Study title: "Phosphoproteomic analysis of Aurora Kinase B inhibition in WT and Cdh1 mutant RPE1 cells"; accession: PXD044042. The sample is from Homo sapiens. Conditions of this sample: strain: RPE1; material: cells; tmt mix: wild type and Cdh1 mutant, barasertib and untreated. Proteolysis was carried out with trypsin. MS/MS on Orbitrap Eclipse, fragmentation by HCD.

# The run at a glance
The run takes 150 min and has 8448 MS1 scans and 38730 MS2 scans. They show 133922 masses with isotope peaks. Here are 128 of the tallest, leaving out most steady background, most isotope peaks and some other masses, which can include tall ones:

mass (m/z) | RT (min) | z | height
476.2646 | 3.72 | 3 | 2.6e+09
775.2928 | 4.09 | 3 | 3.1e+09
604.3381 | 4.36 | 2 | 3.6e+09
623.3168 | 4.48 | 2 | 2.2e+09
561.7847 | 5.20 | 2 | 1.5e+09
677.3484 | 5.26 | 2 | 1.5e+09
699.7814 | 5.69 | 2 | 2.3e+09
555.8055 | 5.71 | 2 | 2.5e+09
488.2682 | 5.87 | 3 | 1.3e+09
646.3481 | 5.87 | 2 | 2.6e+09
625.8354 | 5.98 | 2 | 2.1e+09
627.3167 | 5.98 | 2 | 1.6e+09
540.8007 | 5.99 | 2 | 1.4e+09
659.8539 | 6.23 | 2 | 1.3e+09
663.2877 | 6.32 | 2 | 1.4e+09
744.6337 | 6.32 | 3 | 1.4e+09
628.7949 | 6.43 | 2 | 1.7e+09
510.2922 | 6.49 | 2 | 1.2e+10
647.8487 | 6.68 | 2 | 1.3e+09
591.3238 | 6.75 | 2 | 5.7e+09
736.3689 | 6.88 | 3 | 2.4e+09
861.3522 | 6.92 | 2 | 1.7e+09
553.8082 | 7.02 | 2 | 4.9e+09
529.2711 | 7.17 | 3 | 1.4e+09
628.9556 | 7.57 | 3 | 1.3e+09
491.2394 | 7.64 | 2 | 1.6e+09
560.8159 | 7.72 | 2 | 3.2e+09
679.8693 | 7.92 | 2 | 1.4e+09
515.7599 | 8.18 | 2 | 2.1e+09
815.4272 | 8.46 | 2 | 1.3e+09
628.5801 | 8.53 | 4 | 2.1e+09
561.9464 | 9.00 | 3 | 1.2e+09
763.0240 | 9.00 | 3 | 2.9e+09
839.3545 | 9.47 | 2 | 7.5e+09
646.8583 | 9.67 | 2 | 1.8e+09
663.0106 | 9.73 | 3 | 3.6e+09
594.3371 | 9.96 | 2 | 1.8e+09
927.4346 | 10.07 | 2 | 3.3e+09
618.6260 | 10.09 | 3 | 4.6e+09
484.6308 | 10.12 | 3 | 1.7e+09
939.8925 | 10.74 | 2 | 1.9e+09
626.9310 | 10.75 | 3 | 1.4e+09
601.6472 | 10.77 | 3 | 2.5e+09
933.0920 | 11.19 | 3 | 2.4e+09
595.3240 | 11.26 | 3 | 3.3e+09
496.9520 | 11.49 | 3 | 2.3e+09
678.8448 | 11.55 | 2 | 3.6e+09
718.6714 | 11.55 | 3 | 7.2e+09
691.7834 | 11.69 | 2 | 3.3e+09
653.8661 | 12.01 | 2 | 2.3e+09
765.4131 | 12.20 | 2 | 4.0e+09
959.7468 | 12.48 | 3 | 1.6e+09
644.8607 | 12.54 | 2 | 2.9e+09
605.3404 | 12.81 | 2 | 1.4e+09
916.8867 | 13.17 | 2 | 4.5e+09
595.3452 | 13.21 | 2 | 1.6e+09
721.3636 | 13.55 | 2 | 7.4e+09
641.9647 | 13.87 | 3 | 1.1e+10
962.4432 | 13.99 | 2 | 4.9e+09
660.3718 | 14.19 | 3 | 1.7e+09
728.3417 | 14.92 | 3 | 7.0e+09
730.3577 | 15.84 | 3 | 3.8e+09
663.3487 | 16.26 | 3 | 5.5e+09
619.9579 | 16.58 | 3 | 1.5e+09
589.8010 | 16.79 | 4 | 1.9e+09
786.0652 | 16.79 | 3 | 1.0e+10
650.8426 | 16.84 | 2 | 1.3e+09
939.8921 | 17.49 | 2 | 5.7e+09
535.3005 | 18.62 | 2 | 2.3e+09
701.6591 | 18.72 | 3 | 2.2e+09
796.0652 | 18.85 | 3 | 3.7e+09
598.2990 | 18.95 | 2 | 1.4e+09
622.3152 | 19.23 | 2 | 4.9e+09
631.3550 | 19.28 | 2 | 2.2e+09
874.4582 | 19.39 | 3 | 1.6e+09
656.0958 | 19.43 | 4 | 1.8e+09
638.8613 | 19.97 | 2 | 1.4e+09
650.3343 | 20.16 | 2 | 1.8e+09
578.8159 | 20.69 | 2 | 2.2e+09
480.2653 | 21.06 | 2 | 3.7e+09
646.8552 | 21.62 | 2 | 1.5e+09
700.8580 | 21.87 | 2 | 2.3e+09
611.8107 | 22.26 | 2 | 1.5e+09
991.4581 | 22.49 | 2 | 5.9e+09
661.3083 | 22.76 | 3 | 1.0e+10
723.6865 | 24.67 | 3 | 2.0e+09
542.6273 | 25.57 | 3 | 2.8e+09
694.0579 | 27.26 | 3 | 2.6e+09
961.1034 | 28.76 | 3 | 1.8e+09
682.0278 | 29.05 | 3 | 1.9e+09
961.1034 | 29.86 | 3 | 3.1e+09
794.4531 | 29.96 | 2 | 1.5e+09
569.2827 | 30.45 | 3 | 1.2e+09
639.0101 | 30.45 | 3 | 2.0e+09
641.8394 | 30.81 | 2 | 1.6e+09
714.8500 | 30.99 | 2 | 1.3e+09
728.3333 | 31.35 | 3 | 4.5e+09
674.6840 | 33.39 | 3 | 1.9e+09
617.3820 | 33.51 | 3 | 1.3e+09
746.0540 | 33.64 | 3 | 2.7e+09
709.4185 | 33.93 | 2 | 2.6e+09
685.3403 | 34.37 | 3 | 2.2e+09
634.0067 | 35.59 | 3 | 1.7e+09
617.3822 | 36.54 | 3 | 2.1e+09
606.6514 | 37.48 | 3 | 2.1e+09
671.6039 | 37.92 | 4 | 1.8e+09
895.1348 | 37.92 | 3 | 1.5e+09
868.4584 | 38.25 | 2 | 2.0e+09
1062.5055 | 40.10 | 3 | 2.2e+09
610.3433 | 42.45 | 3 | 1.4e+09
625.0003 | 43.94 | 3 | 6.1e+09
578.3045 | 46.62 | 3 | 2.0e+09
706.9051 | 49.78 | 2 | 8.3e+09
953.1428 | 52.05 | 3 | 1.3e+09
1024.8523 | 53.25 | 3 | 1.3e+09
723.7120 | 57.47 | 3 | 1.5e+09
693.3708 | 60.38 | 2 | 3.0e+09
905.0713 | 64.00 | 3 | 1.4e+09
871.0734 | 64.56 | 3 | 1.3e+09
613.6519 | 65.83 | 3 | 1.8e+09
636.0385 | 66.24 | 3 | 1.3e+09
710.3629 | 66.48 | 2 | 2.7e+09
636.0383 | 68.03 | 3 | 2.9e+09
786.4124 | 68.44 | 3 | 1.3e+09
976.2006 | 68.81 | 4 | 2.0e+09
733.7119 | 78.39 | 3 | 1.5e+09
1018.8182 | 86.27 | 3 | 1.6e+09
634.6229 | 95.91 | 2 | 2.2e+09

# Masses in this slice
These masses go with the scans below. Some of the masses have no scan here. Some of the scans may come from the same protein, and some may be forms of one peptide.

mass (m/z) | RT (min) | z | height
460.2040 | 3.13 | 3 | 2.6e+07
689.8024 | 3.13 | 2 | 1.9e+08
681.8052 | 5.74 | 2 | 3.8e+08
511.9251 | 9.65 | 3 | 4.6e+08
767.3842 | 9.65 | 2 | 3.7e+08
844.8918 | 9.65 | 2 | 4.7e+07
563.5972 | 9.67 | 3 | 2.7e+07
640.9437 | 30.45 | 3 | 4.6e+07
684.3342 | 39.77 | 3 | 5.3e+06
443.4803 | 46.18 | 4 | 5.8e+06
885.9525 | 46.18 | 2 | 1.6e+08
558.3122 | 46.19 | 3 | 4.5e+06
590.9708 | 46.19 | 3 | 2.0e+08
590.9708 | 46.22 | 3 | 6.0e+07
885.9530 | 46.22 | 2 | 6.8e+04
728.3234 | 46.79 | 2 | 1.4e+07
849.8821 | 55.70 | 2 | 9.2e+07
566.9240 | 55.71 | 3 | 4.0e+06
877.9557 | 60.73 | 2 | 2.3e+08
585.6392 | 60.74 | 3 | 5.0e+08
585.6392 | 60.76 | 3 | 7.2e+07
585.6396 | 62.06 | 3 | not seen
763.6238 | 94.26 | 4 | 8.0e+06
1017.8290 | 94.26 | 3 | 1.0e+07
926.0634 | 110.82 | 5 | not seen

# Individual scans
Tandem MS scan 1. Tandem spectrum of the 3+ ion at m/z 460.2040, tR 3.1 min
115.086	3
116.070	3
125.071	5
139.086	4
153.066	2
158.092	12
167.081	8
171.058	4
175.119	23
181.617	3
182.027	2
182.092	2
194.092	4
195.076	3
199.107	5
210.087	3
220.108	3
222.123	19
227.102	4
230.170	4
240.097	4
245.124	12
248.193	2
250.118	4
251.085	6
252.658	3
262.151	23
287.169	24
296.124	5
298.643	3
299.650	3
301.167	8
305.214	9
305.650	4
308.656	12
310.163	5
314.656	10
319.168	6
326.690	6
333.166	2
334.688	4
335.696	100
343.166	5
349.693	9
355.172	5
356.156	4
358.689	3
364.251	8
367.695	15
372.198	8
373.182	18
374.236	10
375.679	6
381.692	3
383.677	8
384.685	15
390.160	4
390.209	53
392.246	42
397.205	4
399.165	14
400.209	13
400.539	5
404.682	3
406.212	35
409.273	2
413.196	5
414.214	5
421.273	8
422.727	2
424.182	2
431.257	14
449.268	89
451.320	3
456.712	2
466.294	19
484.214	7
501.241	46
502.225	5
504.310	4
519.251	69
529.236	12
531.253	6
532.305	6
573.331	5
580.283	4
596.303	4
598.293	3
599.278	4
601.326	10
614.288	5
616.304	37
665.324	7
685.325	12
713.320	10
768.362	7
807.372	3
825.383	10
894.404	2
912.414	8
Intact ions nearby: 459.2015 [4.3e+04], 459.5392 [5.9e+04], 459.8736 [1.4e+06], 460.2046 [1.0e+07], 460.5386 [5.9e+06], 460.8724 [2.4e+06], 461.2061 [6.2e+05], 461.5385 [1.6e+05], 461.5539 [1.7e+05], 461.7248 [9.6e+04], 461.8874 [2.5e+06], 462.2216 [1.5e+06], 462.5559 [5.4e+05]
Peak annotations: [(158.092, "y1-NH3"), (175.119, "y1"), (199.107, "int(PE-CO)"), (227.102, "int(PE)"), (245.124, "y2-NH3"), (262.151, "y2"), (299.650, "y5-H2O 2+"), (305.214, "cleaved tag"), (308.656, "y5 2+"), (343.166, "y6-H3PO4 2+"), (364.251, "a1"), (372.198, "y3-H2O"), (373.182, "y3-NH3"), (390.209, "y3"), (392.246, "b1"), (421.273, "a2"), (431.257, "b2-H2O"), (449.268, "b2"), (501.241, "y4-H2O"), (502.225, "y4-NH3"), (519.251, "y4"), (532.305, "b3-CH4SO"), (596.303, "b3"), (598.293, "y5-H2O"), (599.278, "y5-NH3"), (616.304, "y5"), (665.324, "b4-H3PO4"), (685.325, "y6-H3PO4")]
Matches: {"[+304.2071]-SGM[+15.9949]S[+79.9663]PEQSR": 0.99}

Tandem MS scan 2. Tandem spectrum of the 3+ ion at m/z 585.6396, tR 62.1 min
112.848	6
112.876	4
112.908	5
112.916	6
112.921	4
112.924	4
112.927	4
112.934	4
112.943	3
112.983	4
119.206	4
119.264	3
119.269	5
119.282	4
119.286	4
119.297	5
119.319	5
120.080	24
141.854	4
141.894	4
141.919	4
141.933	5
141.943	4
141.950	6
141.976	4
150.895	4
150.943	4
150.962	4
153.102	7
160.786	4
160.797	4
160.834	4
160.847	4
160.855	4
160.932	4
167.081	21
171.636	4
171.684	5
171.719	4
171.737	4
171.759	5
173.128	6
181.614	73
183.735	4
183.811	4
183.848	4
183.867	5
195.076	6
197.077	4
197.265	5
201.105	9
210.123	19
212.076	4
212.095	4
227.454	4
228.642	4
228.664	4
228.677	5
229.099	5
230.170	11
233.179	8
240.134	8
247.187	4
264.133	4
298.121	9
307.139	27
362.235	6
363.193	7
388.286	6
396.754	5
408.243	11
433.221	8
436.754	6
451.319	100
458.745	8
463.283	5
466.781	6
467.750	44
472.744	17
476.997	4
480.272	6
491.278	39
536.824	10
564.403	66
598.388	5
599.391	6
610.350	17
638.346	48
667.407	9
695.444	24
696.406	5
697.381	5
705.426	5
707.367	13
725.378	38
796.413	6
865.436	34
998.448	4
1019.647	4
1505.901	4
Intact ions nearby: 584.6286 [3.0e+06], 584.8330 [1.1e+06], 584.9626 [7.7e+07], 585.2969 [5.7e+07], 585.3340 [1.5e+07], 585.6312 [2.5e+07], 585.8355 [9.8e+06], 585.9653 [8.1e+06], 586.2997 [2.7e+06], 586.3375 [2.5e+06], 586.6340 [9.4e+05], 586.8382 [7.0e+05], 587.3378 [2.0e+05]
Peak annotations: [(120.080, "imm(F)"), (201.105, "int(PM-CO)"), (229.099, "int(PM)"), (362.235, "b1"), (396.754, "y4 2+"), (451.319, "y1"), (463.283, "a2"), (466.781, "y6-H3PO4 2+"), (491.278, "b2"), (564.403, "y2"), (610.350, "a3"), (638.346, "b3"), (695.444, "y3"), (697.381, "a4"), (707.367, "b4-H2O"), (725.378, "b4"), (796.413, "b5"), (865.436, "b6-H3PO4")]
Matches: {"[+304.2071]-GEFSAS[+79.9663]PMLK[+304.2071]": 0.99}

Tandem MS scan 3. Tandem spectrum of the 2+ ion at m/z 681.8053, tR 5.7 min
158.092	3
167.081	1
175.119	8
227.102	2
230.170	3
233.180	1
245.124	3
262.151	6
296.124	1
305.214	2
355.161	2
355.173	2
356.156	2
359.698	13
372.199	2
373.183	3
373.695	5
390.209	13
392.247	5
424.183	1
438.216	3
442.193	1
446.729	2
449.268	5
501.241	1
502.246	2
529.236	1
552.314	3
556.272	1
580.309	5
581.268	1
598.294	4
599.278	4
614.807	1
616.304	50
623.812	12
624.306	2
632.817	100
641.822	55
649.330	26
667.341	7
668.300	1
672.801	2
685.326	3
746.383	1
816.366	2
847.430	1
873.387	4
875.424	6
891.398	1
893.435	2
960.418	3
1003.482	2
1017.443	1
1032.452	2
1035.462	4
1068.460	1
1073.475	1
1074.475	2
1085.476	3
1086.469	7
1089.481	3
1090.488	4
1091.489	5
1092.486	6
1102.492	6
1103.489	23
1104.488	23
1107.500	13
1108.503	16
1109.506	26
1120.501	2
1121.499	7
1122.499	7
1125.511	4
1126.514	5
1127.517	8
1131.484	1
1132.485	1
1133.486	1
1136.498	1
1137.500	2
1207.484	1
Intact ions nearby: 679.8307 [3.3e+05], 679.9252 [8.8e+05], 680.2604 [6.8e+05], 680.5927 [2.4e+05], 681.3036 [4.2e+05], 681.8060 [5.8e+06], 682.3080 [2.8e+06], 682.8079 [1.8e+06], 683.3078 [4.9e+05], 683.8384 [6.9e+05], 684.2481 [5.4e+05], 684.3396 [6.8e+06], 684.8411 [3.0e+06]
Against scan 1, the neutral mass is about 15.99 Da lighter. Recurring here: scan 1's b1, b2, y1, y2, y3 and y5. Moved by the same mass: scan 1's b3 to 580.309.
Peak annotations: [(158.092, "y1-NH3"), (175.119, "y1"), (227.102, "int(PE)"), (245.124, "y2-NH3"), (262.151, "y2"), (305.214, "cleaved tag"), (355.161, "int(PEQ)"), (372.199, "y3-H2O"), (373.183, "y3-NH3"), (390.209, "y3"), (392.247, "b1"), (442.193, "int(PEQS)"), (449.268, "b2"), (501.241, "y4-H2O"), (552.314, "a3"), (580.309, "b3"), (598.294, "y5-H2O"), (599.278, "y5-NH3"), (616.304, "y5"), (632.817, "prec-H3PO4 2+"), (649.330, "b4-H3PO4"), (672.801, "prec-H2O 2+"), (685.326, "y6-H3PO4"), (746.383, "b5-H3PO4"), (816.366, "y7-H3PO4"), (873.387, "y8-H3PO4"), (875.424, "b6-H3PO4"), (1003.482, "b7-H3PO4")]
Matches: {"[+304.2071]-SGMS[+79.9663]PEQSR": 0.99}

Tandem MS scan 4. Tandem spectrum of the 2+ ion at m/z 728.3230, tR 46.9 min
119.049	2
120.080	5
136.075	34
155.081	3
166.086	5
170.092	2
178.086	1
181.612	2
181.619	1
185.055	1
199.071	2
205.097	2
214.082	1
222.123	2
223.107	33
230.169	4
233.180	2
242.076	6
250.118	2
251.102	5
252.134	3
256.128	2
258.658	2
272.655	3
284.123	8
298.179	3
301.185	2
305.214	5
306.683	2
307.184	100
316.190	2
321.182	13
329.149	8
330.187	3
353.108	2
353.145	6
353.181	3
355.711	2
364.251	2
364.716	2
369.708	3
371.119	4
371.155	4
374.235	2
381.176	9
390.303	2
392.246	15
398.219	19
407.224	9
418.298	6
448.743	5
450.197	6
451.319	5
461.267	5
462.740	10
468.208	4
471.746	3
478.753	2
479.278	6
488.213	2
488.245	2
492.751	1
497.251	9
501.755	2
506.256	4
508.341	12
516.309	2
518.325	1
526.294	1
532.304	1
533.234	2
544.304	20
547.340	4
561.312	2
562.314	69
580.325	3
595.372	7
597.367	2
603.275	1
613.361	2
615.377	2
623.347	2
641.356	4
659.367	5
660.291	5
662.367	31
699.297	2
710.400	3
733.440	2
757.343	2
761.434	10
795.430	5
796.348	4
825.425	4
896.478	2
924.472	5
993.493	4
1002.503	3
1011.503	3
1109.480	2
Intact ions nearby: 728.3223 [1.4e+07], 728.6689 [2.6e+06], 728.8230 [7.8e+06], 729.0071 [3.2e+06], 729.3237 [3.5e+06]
Peak annotations: [(120.080, "imm(F)"), (136.075, "imm(Y)"), (166.086, "y1"), (252.134, "int(PPG)"), (284.123, "int(PGE)"), (305.214, "cleaved tag"), (329.149, "y2"), (364.251, "a1"), (371.155, "int(PGES)"), (381.176, "int(PPGE)"), (392.246, "b1"), (461.267, "b2-H2O"), (468.208, "int(PPGES)"), (479.278, "b2"), (562.314, "b3-H3PO4"), (659.367, "b4-H3PO4"), (660.291, "b3"), (699.297, "y6"), (757.343, "b4"), (796.348, "y7"), (1109.480, "b8-H2O")]
Matches: {"[+304.2071]-SST[+79.9663]PPGESYF": 0.95}

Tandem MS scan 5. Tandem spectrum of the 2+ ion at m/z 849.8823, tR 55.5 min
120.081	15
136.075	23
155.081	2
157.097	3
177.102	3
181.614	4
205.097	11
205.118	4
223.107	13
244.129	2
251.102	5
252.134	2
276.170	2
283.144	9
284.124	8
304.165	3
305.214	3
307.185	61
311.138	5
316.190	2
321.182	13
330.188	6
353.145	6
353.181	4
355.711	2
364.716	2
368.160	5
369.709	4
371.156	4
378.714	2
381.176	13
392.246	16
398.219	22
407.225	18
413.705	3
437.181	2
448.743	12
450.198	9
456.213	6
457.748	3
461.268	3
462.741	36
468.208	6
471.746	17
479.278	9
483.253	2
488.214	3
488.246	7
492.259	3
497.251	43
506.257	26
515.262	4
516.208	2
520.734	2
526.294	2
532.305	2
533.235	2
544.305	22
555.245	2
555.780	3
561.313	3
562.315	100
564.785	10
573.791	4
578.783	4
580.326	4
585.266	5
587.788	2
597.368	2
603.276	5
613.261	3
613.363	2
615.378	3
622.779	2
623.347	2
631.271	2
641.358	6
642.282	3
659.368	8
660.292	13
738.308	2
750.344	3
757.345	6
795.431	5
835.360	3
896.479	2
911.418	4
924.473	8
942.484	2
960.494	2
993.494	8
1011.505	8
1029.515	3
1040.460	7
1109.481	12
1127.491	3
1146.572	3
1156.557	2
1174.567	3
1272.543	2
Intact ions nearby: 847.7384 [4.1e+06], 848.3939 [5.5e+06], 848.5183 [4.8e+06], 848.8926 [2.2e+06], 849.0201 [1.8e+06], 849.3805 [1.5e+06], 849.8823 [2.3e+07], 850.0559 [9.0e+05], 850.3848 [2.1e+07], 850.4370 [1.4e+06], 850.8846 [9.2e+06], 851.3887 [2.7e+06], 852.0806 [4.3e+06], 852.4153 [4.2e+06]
Against scan 4, this peptide measures about 243.12 Da heavier. Shared peaks include that scan's b1, b2, b3 and b4.
Peak annotations: [(120.081, "imm(F)"), (136.075, "imm(Y)"), (205.118, "y2"), (244.129, "y3-H2O"), (252.134, "int(PPG)"), (284.124, "int(PGE)"), (304.165, "int(FGV)"), (305.214, "cleaved tag"), (368.160, "int(YFG)"), (371.156, "int(PGES)"), (381.176, "int(PPGE)"), (392.246, "b1"), (461.268, "b2-H2O"), (468.208, "int(PPGES)"), (479.278, "b2"), (562.315, "b3-H3PO4"), (631.271, "int(PPGESY)"), (642.282, "b3-H2O"), (659.368, "b4-H3PO4"), (660.292, "b3"), (757.345, "b4"), (911.418, "b6"), (942.484, "b7-H3PO4"), (1029.515, "b8-H3PO4"), (1040.460, "b7"), (1109.481, "b8-H2O"), (1127.491, "b8"), (1272.543, "b9-H2O")]
Matches: {"[+304.2071]-SST[+79.9663]PPGESYFGVS": 0.95}

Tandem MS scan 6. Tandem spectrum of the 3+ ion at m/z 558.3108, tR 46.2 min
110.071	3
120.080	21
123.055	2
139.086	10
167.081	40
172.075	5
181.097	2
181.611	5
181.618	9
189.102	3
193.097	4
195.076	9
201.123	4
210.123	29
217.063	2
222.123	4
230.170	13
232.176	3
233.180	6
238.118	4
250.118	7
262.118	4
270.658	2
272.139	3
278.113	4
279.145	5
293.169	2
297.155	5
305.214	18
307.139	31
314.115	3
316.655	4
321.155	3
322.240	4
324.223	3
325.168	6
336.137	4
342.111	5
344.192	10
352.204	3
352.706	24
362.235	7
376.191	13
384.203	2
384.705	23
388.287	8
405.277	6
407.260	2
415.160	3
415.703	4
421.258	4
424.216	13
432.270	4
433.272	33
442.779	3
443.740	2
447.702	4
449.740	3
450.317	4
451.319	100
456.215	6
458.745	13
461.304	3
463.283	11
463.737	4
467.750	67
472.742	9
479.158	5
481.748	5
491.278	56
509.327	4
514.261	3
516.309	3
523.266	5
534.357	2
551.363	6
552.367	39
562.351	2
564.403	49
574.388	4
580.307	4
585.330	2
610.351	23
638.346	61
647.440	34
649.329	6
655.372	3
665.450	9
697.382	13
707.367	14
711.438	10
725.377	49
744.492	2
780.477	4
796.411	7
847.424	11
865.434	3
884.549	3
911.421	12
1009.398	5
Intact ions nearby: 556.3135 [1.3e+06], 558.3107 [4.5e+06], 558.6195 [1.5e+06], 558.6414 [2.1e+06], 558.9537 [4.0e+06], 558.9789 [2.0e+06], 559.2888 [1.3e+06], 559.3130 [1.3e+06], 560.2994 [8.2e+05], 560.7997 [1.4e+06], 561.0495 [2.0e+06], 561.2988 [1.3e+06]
Peak annotations: -
Matches: no confident match

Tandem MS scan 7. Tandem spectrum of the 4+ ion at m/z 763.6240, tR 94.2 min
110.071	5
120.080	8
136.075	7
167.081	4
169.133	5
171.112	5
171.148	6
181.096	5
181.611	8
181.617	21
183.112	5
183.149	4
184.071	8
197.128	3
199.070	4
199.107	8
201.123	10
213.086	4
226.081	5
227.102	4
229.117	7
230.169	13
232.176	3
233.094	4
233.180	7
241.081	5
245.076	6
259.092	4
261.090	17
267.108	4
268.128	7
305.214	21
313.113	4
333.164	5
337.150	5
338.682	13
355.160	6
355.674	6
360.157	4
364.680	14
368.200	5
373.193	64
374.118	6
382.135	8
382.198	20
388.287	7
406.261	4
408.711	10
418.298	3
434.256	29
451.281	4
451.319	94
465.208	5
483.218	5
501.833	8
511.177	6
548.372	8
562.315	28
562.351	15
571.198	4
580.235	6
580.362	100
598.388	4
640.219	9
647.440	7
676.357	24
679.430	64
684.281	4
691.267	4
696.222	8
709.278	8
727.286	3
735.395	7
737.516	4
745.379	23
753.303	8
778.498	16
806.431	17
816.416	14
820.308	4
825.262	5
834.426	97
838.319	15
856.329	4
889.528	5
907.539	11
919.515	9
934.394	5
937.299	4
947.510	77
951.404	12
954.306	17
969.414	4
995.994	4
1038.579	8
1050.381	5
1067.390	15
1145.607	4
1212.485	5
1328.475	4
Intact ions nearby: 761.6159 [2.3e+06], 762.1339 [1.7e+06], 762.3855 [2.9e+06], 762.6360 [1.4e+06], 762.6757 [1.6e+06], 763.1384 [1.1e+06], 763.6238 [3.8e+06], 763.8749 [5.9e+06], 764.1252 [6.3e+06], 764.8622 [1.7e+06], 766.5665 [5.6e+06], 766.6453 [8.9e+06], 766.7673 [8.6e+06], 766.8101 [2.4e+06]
Peak annotations: [(171.112, "int(PT-CO)"), (181.096, "int(PT-H2O)"), (199.107, "int(PT)"), (201.123, "int(EV-CO)"), (229.117, "int(EV)"), (233.094, "int(ME-CO)"), (241.081, "int(EE-H2O)"), (245.076, "int(DE)"), (259.092, "int(EE)"), (261.090, "int(ME)"), (305.214, "cleaved tag"), (360.157, "int(MEV)"), (374.118, "int(DEE)"), (406.261, "a1"), (434.256, "b1"), (451.319, "y1"), (562.315, "b2"), (562.351, "y2-H2O"), (580.362, "y2"), (676.357, "b3"), (679.430, "y3"), (696.222, "int(PTS[+79.9663]SQD)"), (745.379, "b4-H2O"), (778.498, "y4"), (806.431, "a5"), (816.416, "b5-H2O"), (834.426, "b5"), (889.528, "y5-H2O"), (907.539, "y5"), (919.515, "a6"), (947.510, "b6"), (1038.579, "y6"), (1145.607, "b8")]
Matches: {"[+304.2071]-EQNSALPTS[+79.9663]SQDEELMEVVEK[+304.2071]": 0.50, "[+304.2071]-EQNSALPTSS[+79.9663]QDEELMEVVEK[+304.2071]": 0.45}
These differ only in where the modification sits.

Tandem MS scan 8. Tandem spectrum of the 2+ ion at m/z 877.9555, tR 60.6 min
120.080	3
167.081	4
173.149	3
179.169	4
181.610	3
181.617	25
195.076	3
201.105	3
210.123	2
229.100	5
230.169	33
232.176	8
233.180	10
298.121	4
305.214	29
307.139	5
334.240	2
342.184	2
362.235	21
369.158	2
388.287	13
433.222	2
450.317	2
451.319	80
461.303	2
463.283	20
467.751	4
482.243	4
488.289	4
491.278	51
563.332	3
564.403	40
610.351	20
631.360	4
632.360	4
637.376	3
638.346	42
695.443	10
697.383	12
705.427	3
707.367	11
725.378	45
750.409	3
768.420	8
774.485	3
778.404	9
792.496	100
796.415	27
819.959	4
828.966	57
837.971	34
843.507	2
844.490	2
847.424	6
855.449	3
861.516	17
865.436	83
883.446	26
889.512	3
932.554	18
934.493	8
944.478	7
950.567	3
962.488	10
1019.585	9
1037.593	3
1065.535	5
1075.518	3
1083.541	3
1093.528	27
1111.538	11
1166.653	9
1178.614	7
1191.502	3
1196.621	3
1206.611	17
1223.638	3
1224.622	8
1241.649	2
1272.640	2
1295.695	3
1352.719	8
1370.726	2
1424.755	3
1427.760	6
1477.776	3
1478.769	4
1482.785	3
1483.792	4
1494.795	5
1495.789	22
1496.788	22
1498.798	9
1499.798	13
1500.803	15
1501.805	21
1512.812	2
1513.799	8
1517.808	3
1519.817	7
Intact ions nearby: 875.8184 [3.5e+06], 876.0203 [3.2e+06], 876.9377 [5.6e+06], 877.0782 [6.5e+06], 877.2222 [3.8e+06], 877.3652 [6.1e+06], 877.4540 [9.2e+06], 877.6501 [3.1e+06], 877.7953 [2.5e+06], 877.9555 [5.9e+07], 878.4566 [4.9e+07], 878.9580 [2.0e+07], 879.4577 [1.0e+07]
Same neutral mass as scan 2, at another charge, but 2 min earlier. Shared peaks include that scan's b1, b2, b3, b4, b5, y1, y2 and y3.
Peak annotations: [(120.080, "imm(F)"), (201.105, "int(PM-CO)"), (229.100, "int(PM)"), (305.214, "cleaved tag"), (334.240, "a1"), (342.184, "int(PML)"), (362.235, "b1"), (451.319, "y1"), (463.283, "a2"), (491.278, "b2"), (564.403, "y2"), (610.351, "a3"), (638.346, "b3"), (695.443, "y3"), (697.383, "a4"), (707.367, "b4-H2O"), (725.378, "b4"), (768.420, "a5"), (774.485, "y4-H2O"), (778.404, "b5-H2O"), (792.496, "y4"), (796.415, "b5"), (828.966, "prec-H3PO4 2+"), (861.516, "y5-H3PO4"), (865.436, "b6-H3PO4"), (932.554, "y6-H3PO4"), (962.488, "b7-H3PO4"), (1019.585, "y7-H3PO4"), (1093.528, "b8-H3PO4"), (1166.653, "y8-H3PO4"), (1191.502, "b8"), (1206.611, "b9-H3PO4"), (1295.695, "y9-H3PO4")]
Matches: {"[+304.2071]-GEFSAS[+79.9663]PMLK[+304.2071]": 0.99}

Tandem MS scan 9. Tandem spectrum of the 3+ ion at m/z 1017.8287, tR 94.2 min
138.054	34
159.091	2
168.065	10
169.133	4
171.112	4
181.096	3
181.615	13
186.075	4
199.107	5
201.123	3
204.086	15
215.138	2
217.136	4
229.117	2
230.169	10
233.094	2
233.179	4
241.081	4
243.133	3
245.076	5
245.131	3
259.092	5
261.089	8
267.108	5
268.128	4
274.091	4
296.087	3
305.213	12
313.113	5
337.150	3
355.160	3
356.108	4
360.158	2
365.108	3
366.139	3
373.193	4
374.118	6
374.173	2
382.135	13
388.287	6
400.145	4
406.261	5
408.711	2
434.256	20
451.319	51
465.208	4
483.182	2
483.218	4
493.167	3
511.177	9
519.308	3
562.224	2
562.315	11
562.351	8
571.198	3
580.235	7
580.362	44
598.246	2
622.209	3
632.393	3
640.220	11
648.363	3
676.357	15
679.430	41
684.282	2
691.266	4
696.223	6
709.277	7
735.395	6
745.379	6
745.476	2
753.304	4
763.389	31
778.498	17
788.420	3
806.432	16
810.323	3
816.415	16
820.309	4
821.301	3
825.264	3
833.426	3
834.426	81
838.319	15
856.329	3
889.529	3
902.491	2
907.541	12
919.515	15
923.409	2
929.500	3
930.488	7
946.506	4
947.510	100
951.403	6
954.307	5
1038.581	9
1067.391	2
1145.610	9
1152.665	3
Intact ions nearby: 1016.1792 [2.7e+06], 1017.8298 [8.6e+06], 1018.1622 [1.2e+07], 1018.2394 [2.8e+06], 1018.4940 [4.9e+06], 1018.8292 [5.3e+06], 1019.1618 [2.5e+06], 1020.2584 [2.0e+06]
Peak annotations: [(171.112, "int(PT-CO)"), (181.096, "int(PT-H2O)"), (199.107, "int(PT)"), (201.123, "int(EV-CO)"), (215.138, "int(EL-CO)"), (217.136, "int(LM-CO)"), (229.117, "int(EV)"), (233.094, "int(ME-CO)"), (241.081, "int(EE-H2O)"), (243.133, "int(EL)"), (245.076, "int(DE)"), (245.131, "int(LM)"), (259.092, "int(EE)"), (261.089, "int(ME)"), (305.213, "cleaved tag"), (356.108, "int(DEE-H2O)"), (360.158, "int(MEV)"), (374.118, "int(DEE)"), (374.173, "int(ELM)"), (406.261, "a1"), (434.256, "b1"), (451.319, "y1"), (562.315, "b2"), (562.351, "y2-H2O"), (580.362, "y2"), (648.363, "a3"), (676.357, "b3"), (679.430, "y3"), (696.223, "int(PTSS[+79.9663]QD)"), (735.395, "a4"), (745.379, "b4-H2O"), (763.389, "b4"), (778.498, "y4"), (806.432, "a5"), (816.415, "b5-H2O"), (834.426, "b5"), (889.529, "y5-H2O"), (907.541, "y5"), (919.515, "a6"), (929.500, "b6-H2O"), (930.488, "b6-NH3"), (947.510, "b6"), (1038.581, "y6"), (1145.610, "b8")]
Matches: {"[+304.2071]-EQNSALPTSS[+79.9663]QDEELMEVVEK[+304.2071]": 0.50, "[+304.2071]-EQNSALPTS[+79.9663]SQDEELMEVVEK[+304.2071]": 0.45}
These differ only in where the modification sits.

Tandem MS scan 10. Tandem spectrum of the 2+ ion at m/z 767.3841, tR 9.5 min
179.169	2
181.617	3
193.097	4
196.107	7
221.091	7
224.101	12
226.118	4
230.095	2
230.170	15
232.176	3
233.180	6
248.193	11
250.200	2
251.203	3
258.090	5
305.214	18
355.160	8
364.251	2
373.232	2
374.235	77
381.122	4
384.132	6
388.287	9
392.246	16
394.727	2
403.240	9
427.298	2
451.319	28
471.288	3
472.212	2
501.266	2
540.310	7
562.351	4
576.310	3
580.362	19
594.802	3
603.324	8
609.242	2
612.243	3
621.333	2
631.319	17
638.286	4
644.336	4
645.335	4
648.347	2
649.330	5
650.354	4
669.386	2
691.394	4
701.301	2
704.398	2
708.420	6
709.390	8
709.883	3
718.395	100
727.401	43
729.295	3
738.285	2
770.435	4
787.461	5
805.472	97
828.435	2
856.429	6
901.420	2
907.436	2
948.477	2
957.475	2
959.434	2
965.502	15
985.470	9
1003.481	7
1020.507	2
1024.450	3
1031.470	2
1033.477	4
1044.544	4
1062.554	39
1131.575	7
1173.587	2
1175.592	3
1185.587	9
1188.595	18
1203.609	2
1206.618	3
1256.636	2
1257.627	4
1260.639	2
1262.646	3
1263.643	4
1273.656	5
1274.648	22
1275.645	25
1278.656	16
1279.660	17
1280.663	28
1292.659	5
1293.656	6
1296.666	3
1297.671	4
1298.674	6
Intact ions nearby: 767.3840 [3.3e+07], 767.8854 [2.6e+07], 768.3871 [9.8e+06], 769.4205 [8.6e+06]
Peak annotations: [(305.214, "cleaved tag"), (355.160, "int(PQE)"), (394.727, "y4-NH3 2+"), (403.240, "y4 2+"), (451.319, "y1"), (471.288, "b2-H3PO4"), (472.212, "b1"), (562.351, "y2-H2O"), (580.362, "y2"), (612.243, "int(PC[+57.0215]PQE)"), (631.319, "b3-H3PO4"), (691.394, "y3-NH3"), (701.301, "a3"), (708.420, "y3"), (718.395, "prec-H3PO4 2+"), (729.295, "b3"), (787.461, "y4-H2O"), (805.472, "y4"), (856.429, "b5-H3PO4"), (948.477, "y5-NH3"), (965.502, "y5"), (985.470, "b6-H3PO4"), (1044.544, "y6-H2O"), (1062.554, "y6")]
Matches: {"[+304.2071]-S[+79.9663]PC[+57.0215]PQEK[+304.2071]": 0.99}

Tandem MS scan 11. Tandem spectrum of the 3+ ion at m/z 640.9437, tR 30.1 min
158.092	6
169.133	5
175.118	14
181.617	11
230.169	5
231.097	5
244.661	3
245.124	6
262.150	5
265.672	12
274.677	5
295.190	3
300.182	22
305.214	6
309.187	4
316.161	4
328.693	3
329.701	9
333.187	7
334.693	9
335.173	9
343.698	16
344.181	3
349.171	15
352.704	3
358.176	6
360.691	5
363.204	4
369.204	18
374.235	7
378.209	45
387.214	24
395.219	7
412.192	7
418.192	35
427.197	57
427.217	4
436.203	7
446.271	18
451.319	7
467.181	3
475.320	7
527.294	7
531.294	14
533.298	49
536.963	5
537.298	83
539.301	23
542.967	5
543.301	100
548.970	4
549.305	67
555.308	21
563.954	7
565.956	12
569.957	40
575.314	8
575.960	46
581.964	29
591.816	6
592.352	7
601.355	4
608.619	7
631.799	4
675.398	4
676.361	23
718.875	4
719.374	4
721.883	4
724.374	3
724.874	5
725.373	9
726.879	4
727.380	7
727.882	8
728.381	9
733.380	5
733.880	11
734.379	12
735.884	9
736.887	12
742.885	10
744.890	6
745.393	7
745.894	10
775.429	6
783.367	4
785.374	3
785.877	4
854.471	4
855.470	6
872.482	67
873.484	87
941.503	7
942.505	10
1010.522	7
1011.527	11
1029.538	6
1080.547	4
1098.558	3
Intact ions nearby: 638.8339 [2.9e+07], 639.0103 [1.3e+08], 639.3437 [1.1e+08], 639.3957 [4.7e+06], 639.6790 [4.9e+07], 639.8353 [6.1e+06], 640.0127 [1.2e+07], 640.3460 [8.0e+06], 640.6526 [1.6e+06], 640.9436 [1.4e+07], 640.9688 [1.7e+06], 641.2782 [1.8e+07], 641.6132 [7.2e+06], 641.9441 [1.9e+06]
Peak annotations: [(158.092, "y1-NH3"), (175.118, "y1"), (245.124, "y2-NH3"), (262.150, "y2"), (265.672, "b2-H3PO4 2+"), (305.214, "cleaved tag"), (309.187, "b3-H3PO4 2+"), (316.161, "y3-NH3"), (333.187, "y3"), (349.171, "b3-H2O 2+"), (358.176, "b3 2+"), (446.271, "y4"), (575.314, "y5"), (676.361, "y6"), (775.429, "y7"), (854.471, "y8-H2O"), (872.482, "y8"), (941.503, "y9-H3PO4")]
Matches: {"[+304.2071]-S[+79.9663]RSS[+79.9663]S[+79.9663]PVTELASR": 0.45, "[+304.2071]-S[+79.9663]RS[+79.9663]SS[+79.9663]PVTELASR": 0.45, "[+304.2071]-SRS[+79.9663]S[+79.9663]S[+79.9663]PVTELASR": 0.05}
These differ only in where the modification sits.

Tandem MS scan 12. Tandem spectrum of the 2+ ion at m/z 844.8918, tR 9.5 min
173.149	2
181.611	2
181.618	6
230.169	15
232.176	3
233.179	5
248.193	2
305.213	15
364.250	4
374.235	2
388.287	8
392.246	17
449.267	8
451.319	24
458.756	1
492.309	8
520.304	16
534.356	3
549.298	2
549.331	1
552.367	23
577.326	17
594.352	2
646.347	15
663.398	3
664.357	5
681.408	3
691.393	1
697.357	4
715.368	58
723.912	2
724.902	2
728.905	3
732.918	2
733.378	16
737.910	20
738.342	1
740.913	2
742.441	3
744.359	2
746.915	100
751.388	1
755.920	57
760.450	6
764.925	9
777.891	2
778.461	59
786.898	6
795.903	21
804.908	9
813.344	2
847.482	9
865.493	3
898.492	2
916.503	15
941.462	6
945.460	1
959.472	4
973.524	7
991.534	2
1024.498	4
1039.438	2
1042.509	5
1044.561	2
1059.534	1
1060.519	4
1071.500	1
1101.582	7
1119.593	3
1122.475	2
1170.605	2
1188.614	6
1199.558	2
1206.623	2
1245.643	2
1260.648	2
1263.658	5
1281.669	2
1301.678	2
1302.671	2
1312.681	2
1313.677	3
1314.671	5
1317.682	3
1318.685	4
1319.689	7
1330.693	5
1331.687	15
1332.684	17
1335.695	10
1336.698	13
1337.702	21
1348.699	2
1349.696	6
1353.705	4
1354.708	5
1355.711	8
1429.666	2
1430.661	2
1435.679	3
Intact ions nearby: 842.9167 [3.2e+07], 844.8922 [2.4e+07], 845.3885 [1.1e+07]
Peak annotations: [(305.213, "cleaved tag"), (364.250, "a1"), (392.246, "b1"), (449.267, "b2"), (451.319, "y1"), (492.309, "a3"), (520.304, "b3"), (534.356, "y2-H2O"), (549.331, "a4"), (552.367, "y2"), (577.326, "b4"), (646.347, "b5-H3PO4"), (663.398, "y3-H2O"), (681.408, "y3"), (760.450, "y4-H2O"), (778.461, "y4"), (795.903, "prec-H3PO4 2+"), (813.344, "b6-H3PO4"), (847.482, "y5-H3PO4"), (945.460, "y5"), (1039.438, "b8-H3PO4"), (1071.500, "y7-H3PO4"), (1199.558, "y9-H3PO4")]
Matches: {"[+304.2071]-SGAGS[+79.9663]S[+79.9663]PETK[+304.2071]": 0.99}

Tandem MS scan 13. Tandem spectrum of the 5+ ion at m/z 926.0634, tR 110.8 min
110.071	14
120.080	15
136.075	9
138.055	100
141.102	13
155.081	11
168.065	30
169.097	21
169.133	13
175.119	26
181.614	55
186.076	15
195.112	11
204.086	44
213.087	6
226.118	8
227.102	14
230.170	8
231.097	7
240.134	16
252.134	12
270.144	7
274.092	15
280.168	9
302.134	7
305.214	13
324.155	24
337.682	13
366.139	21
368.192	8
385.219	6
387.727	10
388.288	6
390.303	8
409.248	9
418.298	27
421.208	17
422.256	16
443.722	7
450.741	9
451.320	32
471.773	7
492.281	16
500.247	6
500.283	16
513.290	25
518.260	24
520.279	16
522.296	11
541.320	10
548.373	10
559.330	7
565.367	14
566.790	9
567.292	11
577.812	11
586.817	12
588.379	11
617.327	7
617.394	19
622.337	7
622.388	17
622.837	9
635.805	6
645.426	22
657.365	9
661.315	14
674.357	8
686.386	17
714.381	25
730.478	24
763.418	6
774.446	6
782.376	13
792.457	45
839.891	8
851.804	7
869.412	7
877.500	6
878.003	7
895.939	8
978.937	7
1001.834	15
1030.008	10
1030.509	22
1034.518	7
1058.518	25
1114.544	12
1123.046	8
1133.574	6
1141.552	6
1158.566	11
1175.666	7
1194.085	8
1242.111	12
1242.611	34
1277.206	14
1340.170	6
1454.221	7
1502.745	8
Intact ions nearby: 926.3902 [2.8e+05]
Peak annotations: [(110.071, "imm(H)"), (120.080, "imm(F)"), (136.075, "imm(Y)"), (175.119, "y1"), (337.682, "y6 2+"), (385.219, "y3-H2O"), (500.283, "y4"), (567.292, "y10 2+"), (674.357, "y6"), (1133.574, "y10")]
Matches: {"[+304.2071]-SST[+79.9663]PPGESYFGVSSLQLK[+304.2071]GQSQTSPDHRSDTSSPEVR as its M+2 isotope": 0.10, "[+304.2071]-SSTPPGESY[+79.9663]FGVSSLQLK[+304.2071]GQSQTSPDHRSDTSSPEVR as its M+2 isotope": 0.05, "[+304.2071]-SSTPPGES[+79.9663]YFGVSSLQLK[+304.2071]GQSQTSPDHRSDTSSPEVR as its M+2 isotope": 0.05, "[+304.2071]-SSTPPGESYFGVSSLQLK[+304.2071]GQSQTS[+79.9663]PDHRSDTSSPEVR as its M+2 isotope": 0.05, "anything else": 0.75}
These differ only in where the modification sits.

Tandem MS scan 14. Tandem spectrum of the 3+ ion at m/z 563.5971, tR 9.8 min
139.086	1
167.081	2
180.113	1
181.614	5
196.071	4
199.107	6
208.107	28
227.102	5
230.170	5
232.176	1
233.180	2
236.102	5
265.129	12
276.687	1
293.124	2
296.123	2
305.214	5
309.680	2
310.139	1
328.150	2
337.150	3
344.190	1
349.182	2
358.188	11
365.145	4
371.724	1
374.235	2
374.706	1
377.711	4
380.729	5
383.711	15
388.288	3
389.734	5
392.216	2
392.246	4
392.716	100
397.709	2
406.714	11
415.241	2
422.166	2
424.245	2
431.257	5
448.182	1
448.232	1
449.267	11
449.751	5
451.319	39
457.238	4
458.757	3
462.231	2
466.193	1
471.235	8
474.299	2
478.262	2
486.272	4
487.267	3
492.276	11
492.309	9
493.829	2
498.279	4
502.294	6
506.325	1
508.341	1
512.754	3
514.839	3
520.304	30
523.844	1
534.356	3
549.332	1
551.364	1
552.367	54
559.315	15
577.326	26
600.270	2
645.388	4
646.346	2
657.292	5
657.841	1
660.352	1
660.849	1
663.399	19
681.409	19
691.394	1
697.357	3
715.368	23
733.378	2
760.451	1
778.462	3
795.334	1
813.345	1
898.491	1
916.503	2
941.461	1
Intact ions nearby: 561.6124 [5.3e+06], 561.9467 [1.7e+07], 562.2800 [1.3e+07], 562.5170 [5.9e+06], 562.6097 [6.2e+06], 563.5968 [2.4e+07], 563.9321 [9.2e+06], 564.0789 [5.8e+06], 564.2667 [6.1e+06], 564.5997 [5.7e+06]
Same neutral mass as scan 12, in a different charge state and at about the same time. The peaks in common include scan 12's b1, b2, b3, b4, y1, y2, y3 and y4.
Peak annotations: [(199.107, "int(PE-CO)"), (227.102, "int(PE)"), (276.687, "y2 2+"), (305.214, "cleaved tag"), (310.139, "int(PET-H2O)"), (328.150, "int(PET)"), (380.729, "y4-H2O 2+"), (389.734, "y4 2+"), (392.246, "b1"), (424.245, "y5-H3PO4 2+"), (431.257, "b2-H2O"), (449.267, "b2"), (451.319, "y1"), (492.309, "a3"), (502.294, "b3-H2O"), (520.304, "b3"), (534.356, "y2-H2O"), (549.332, "a4"), (552.367, "y2"), (559.315, "b4-H2O"), (577.326, "b4"), (646.346, "b5-H3PO4"), (663.399, "y3-H2O"), (681.409, "y3"), (760.451, "y4-H2O"), (778.462, "y4"), (813.345, "b6-H3PO4")]
Matches: {"[+304.2071]-SGAGS[+79.9663]S[+79.9663]PETK[+304.2071]": 0.90, "[+304.2071]-S[+79.9663]GAGSS[+79.9663]PETK[+304.2071]": 0.05}
These differ only in where the modification sits.

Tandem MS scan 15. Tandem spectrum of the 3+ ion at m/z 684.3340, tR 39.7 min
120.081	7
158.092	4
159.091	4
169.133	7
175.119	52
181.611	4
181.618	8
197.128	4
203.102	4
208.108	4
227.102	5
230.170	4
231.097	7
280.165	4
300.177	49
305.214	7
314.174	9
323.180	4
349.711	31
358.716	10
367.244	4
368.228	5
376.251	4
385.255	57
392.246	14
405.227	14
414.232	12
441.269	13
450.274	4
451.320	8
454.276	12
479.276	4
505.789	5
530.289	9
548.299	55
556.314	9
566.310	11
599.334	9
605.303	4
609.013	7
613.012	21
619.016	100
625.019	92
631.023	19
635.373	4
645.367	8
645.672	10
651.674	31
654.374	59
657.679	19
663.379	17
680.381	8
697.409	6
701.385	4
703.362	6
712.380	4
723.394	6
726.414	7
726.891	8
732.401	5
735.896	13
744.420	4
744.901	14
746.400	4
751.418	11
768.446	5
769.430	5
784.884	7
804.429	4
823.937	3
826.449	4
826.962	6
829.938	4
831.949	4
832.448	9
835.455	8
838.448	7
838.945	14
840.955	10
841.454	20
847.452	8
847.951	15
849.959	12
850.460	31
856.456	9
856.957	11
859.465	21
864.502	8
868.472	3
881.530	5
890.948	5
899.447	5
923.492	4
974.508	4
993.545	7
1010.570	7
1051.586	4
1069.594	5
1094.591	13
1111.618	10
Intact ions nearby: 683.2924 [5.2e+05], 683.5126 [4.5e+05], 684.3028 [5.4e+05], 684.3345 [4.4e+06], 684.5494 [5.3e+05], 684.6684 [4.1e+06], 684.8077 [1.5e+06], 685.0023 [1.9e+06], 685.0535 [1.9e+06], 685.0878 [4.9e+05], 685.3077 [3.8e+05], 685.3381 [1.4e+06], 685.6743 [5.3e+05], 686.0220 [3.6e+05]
Peak annotations: [(158.092, "y1-NH3"), (175.119, "y1"), (305.214, "cleaved tag"), (367.244, "y3-H2O"), (368.228, "y3-NH3"), (385.255, "y3"), (392.246, "b1"), (441.269, "y8-H3PO4 2+"), (454.276, "y4-H3PO4"), (479.276, "b2"), (505.789, "y9-H3PO4 2+"), (548.299, "b3-H3PO4"), (556.314, "y10-H3PO4 2+"), (605.303, "y10 2+"), (651.674, "prec-H3PO4 3+"), (654.374, "y12-H3PO4 2+"), (697.409, "y6-H3PO4"), (701.385, "b11-H3PO4 2+"), (703.362, "y12 2+"), (744.420, "b5-H3PO4"), (768.446, "y7-H3PO4"), (784.884, "b12-H3PO4 2+"), (881.530, "y8-H3PO4"), (974.508, "b7-H3PO4"), (1010.570, "y9-H3PO4"), (1111.618, "y10-H3PO4")]
Matches: {"[+304.2071]-SSS[+79.9663]PVTELASRS[+79.9663]PIR": 0.98}

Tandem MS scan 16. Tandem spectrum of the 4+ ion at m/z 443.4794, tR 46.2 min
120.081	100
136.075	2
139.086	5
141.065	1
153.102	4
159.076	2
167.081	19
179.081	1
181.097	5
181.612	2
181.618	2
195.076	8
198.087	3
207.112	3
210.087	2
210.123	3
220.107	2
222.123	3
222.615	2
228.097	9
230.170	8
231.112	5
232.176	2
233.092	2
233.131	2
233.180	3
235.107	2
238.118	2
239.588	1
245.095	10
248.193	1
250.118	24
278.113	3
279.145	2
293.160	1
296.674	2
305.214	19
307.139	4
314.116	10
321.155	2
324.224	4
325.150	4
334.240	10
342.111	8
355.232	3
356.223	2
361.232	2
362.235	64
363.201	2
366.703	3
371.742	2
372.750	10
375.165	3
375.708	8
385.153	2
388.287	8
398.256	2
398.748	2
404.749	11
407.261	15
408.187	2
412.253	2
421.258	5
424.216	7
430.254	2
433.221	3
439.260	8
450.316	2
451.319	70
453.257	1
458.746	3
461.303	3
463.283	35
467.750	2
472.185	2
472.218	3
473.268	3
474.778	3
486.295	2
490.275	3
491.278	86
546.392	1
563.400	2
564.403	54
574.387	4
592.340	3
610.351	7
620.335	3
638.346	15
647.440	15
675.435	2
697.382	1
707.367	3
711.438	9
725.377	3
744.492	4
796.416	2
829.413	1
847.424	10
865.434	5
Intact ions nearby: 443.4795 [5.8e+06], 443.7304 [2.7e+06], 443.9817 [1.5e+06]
Compared with scan 2, this peptide measures about 15.99 Da heavier. Shared peaks include scan 2's b1, b2, b3, b4, b5, y1 and y2. Shifted by that mass, divided by the ion's charge: that scan's y3 to 711.438, y4 2+ to 404.749.
Peak annotations: [(120.081, "imm(F)"), (141.065, "int(SA-H2O)"), (159.076, "int(SA)"), (207.112, "int(FS-CO)"), (235.107, "int(FS)"), (245.095, "int(PM[+15.9949])"), (305.214, "cleaved tag"), (324.224, "y3-CH4SO 2+"), (334.240, "a1"), (356.223, "y3 2+"), (362.235, "b1"), (372.750, "y4-CH4SO 2+"), (404.749, "y4 2+"), (439.260, "y5-H3PO4 2+"), (451.319, "y1"), (463.283, "a2"), (473.268, "b2-H2O"), (474.778, "y6-H3PO4 2+"), (491.278, "b2"), (546.392, "y2-H2O"), (564.403, "y2"), (610.351, "a3"), (620.335, "b3-H2O"), (638.346, "b3"), (647.440, "y3-CH4SO"), (697.382, "a4"), (707.367, "b4-H2O"), (711.438, "y3"), (725.377, "b4"), (744.492, "y4-CH4SO"), (796.416, "b5"), (865.434, "b6-H3PO4")]
Matches: {"[+304.2071]-GEFSAS[+79.9663]PM[+15.9949]LK[+304.2071]": 0.99}

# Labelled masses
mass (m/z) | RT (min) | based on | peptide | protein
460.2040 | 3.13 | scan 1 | [+304.2071]-SGM[+15.9949]S[+79.9663]PEQSR | SRRM2
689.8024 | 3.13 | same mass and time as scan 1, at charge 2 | [+304.2071]-SGM[+15.9949]S[+79.9663]PEQSR | SRRM2
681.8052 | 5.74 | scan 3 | [+304.2071]-SGMS[+79.9663]PEQSR | SRRM2
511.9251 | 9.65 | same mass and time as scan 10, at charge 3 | [+304.2071]-S[+79.9663]PC[+57.0215]PQEK[+304.2071] | SRRM2
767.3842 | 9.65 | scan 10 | [+304.2071]-S[+79.9663]PC[+57.0215]PQEK[+304.2071] | SRRM2
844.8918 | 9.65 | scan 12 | [+304.2071]-SGAGS[+79.9663]S[+79.9663]PETK[+304.2071] | SRRM2
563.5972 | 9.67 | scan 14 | [+304.2071]-SGAGS[+79.9663]S[+79.9663]PETK[+304.2071] (site uncertain) | SRRM2
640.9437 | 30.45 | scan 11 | [+304.2071]-S[+79.9663]RSS[+79.9663]S[+79.9663]PVTELASR (site uncertain) | SRRM2
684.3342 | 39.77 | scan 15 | [+304.2071]-SSS[+79.9663]PVTELASRS[+79.9663]PIR | SRRM2
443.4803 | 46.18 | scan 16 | [+304.2071]-GEFSAS[+79.9663]PM[+15.9949]LK[+304.2071] | SRRM2
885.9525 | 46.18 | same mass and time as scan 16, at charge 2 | [+304.2071]-GEFSAS[+79.9663]PM[+15.9949]LK[+304.2071] | SRRM2
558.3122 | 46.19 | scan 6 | unknown | -
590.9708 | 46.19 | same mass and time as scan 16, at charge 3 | [+304.2071]-GEFSAS[+79.9663]PM[+15.9949]LK[+304.2071] | SRRM2
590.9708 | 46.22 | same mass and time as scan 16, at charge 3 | [+304.2071]-GEFSAS[+79.9663]PM[+15.9949]LK[+304.2071] | SRRM2
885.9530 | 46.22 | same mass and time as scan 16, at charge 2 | [+304.2071]-GEFSAS[+79.9663]PM[+15.9949]LK[+304.2071] | SRRM2
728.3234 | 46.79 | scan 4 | [+304.2071]-SST[+79.9663]PPGESYF | SRRM2
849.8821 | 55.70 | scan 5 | [+304.2071]-SST[+79.9663]PPGESYFGVS | SRRM2
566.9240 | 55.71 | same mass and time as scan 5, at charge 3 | [+304.2071]-SST[+79.9663]PPGESYFGVS | SRRM2
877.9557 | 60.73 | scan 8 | [+304.2071]-GEFSAS[+79.9663]PMLK[+304.2071] | SRRM2
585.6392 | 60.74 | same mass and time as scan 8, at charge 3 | [+304.2071]-GEFSAS[+79.9663]PMLK[+304.2071] | SRRM2
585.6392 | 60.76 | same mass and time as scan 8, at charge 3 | [+304.2071]-GEFSAS[+79.9663]PMLK[+304.2071] | SRRM2
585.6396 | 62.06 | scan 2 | [+304.2071]-GEFSAS[+79.9663]PMLK[+304.2071] | SRRM2
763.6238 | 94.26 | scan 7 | [+304.2071]-EQNSALPTS[+79.9663]SQDEELMEVVEK[+304.2071] (site uncertain) | SRRM2
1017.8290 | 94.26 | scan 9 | [+304.2071]-EQNSALPTSS[+79.9663]QDEELMEVVEK[+304.2071] (site uncertain) | SRRM2
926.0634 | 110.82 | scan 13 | [+304.2071]-SST[+79.9663]PPGESYFGVSSLQLK[+304.2071]GQSQTSPDHRSDTSSPEVR as its M+2 isotope (only a guess) | SRRM2, if the peptide is right

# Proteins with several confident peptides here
- Scans 1, 2, 3, 4, 5, 7, 8, 9, 10, 11, 12, 14, 15 and 16: 9 peptides of Serine/arginine repetitive matrix protein 2 (SRRM2, Q9UQ35). These scans cover residues 1014-1020, 1041-1053, 1099-1115, 1119-1137 and 1214-1244 of its 2752 residues. Scan 13 may belong here too.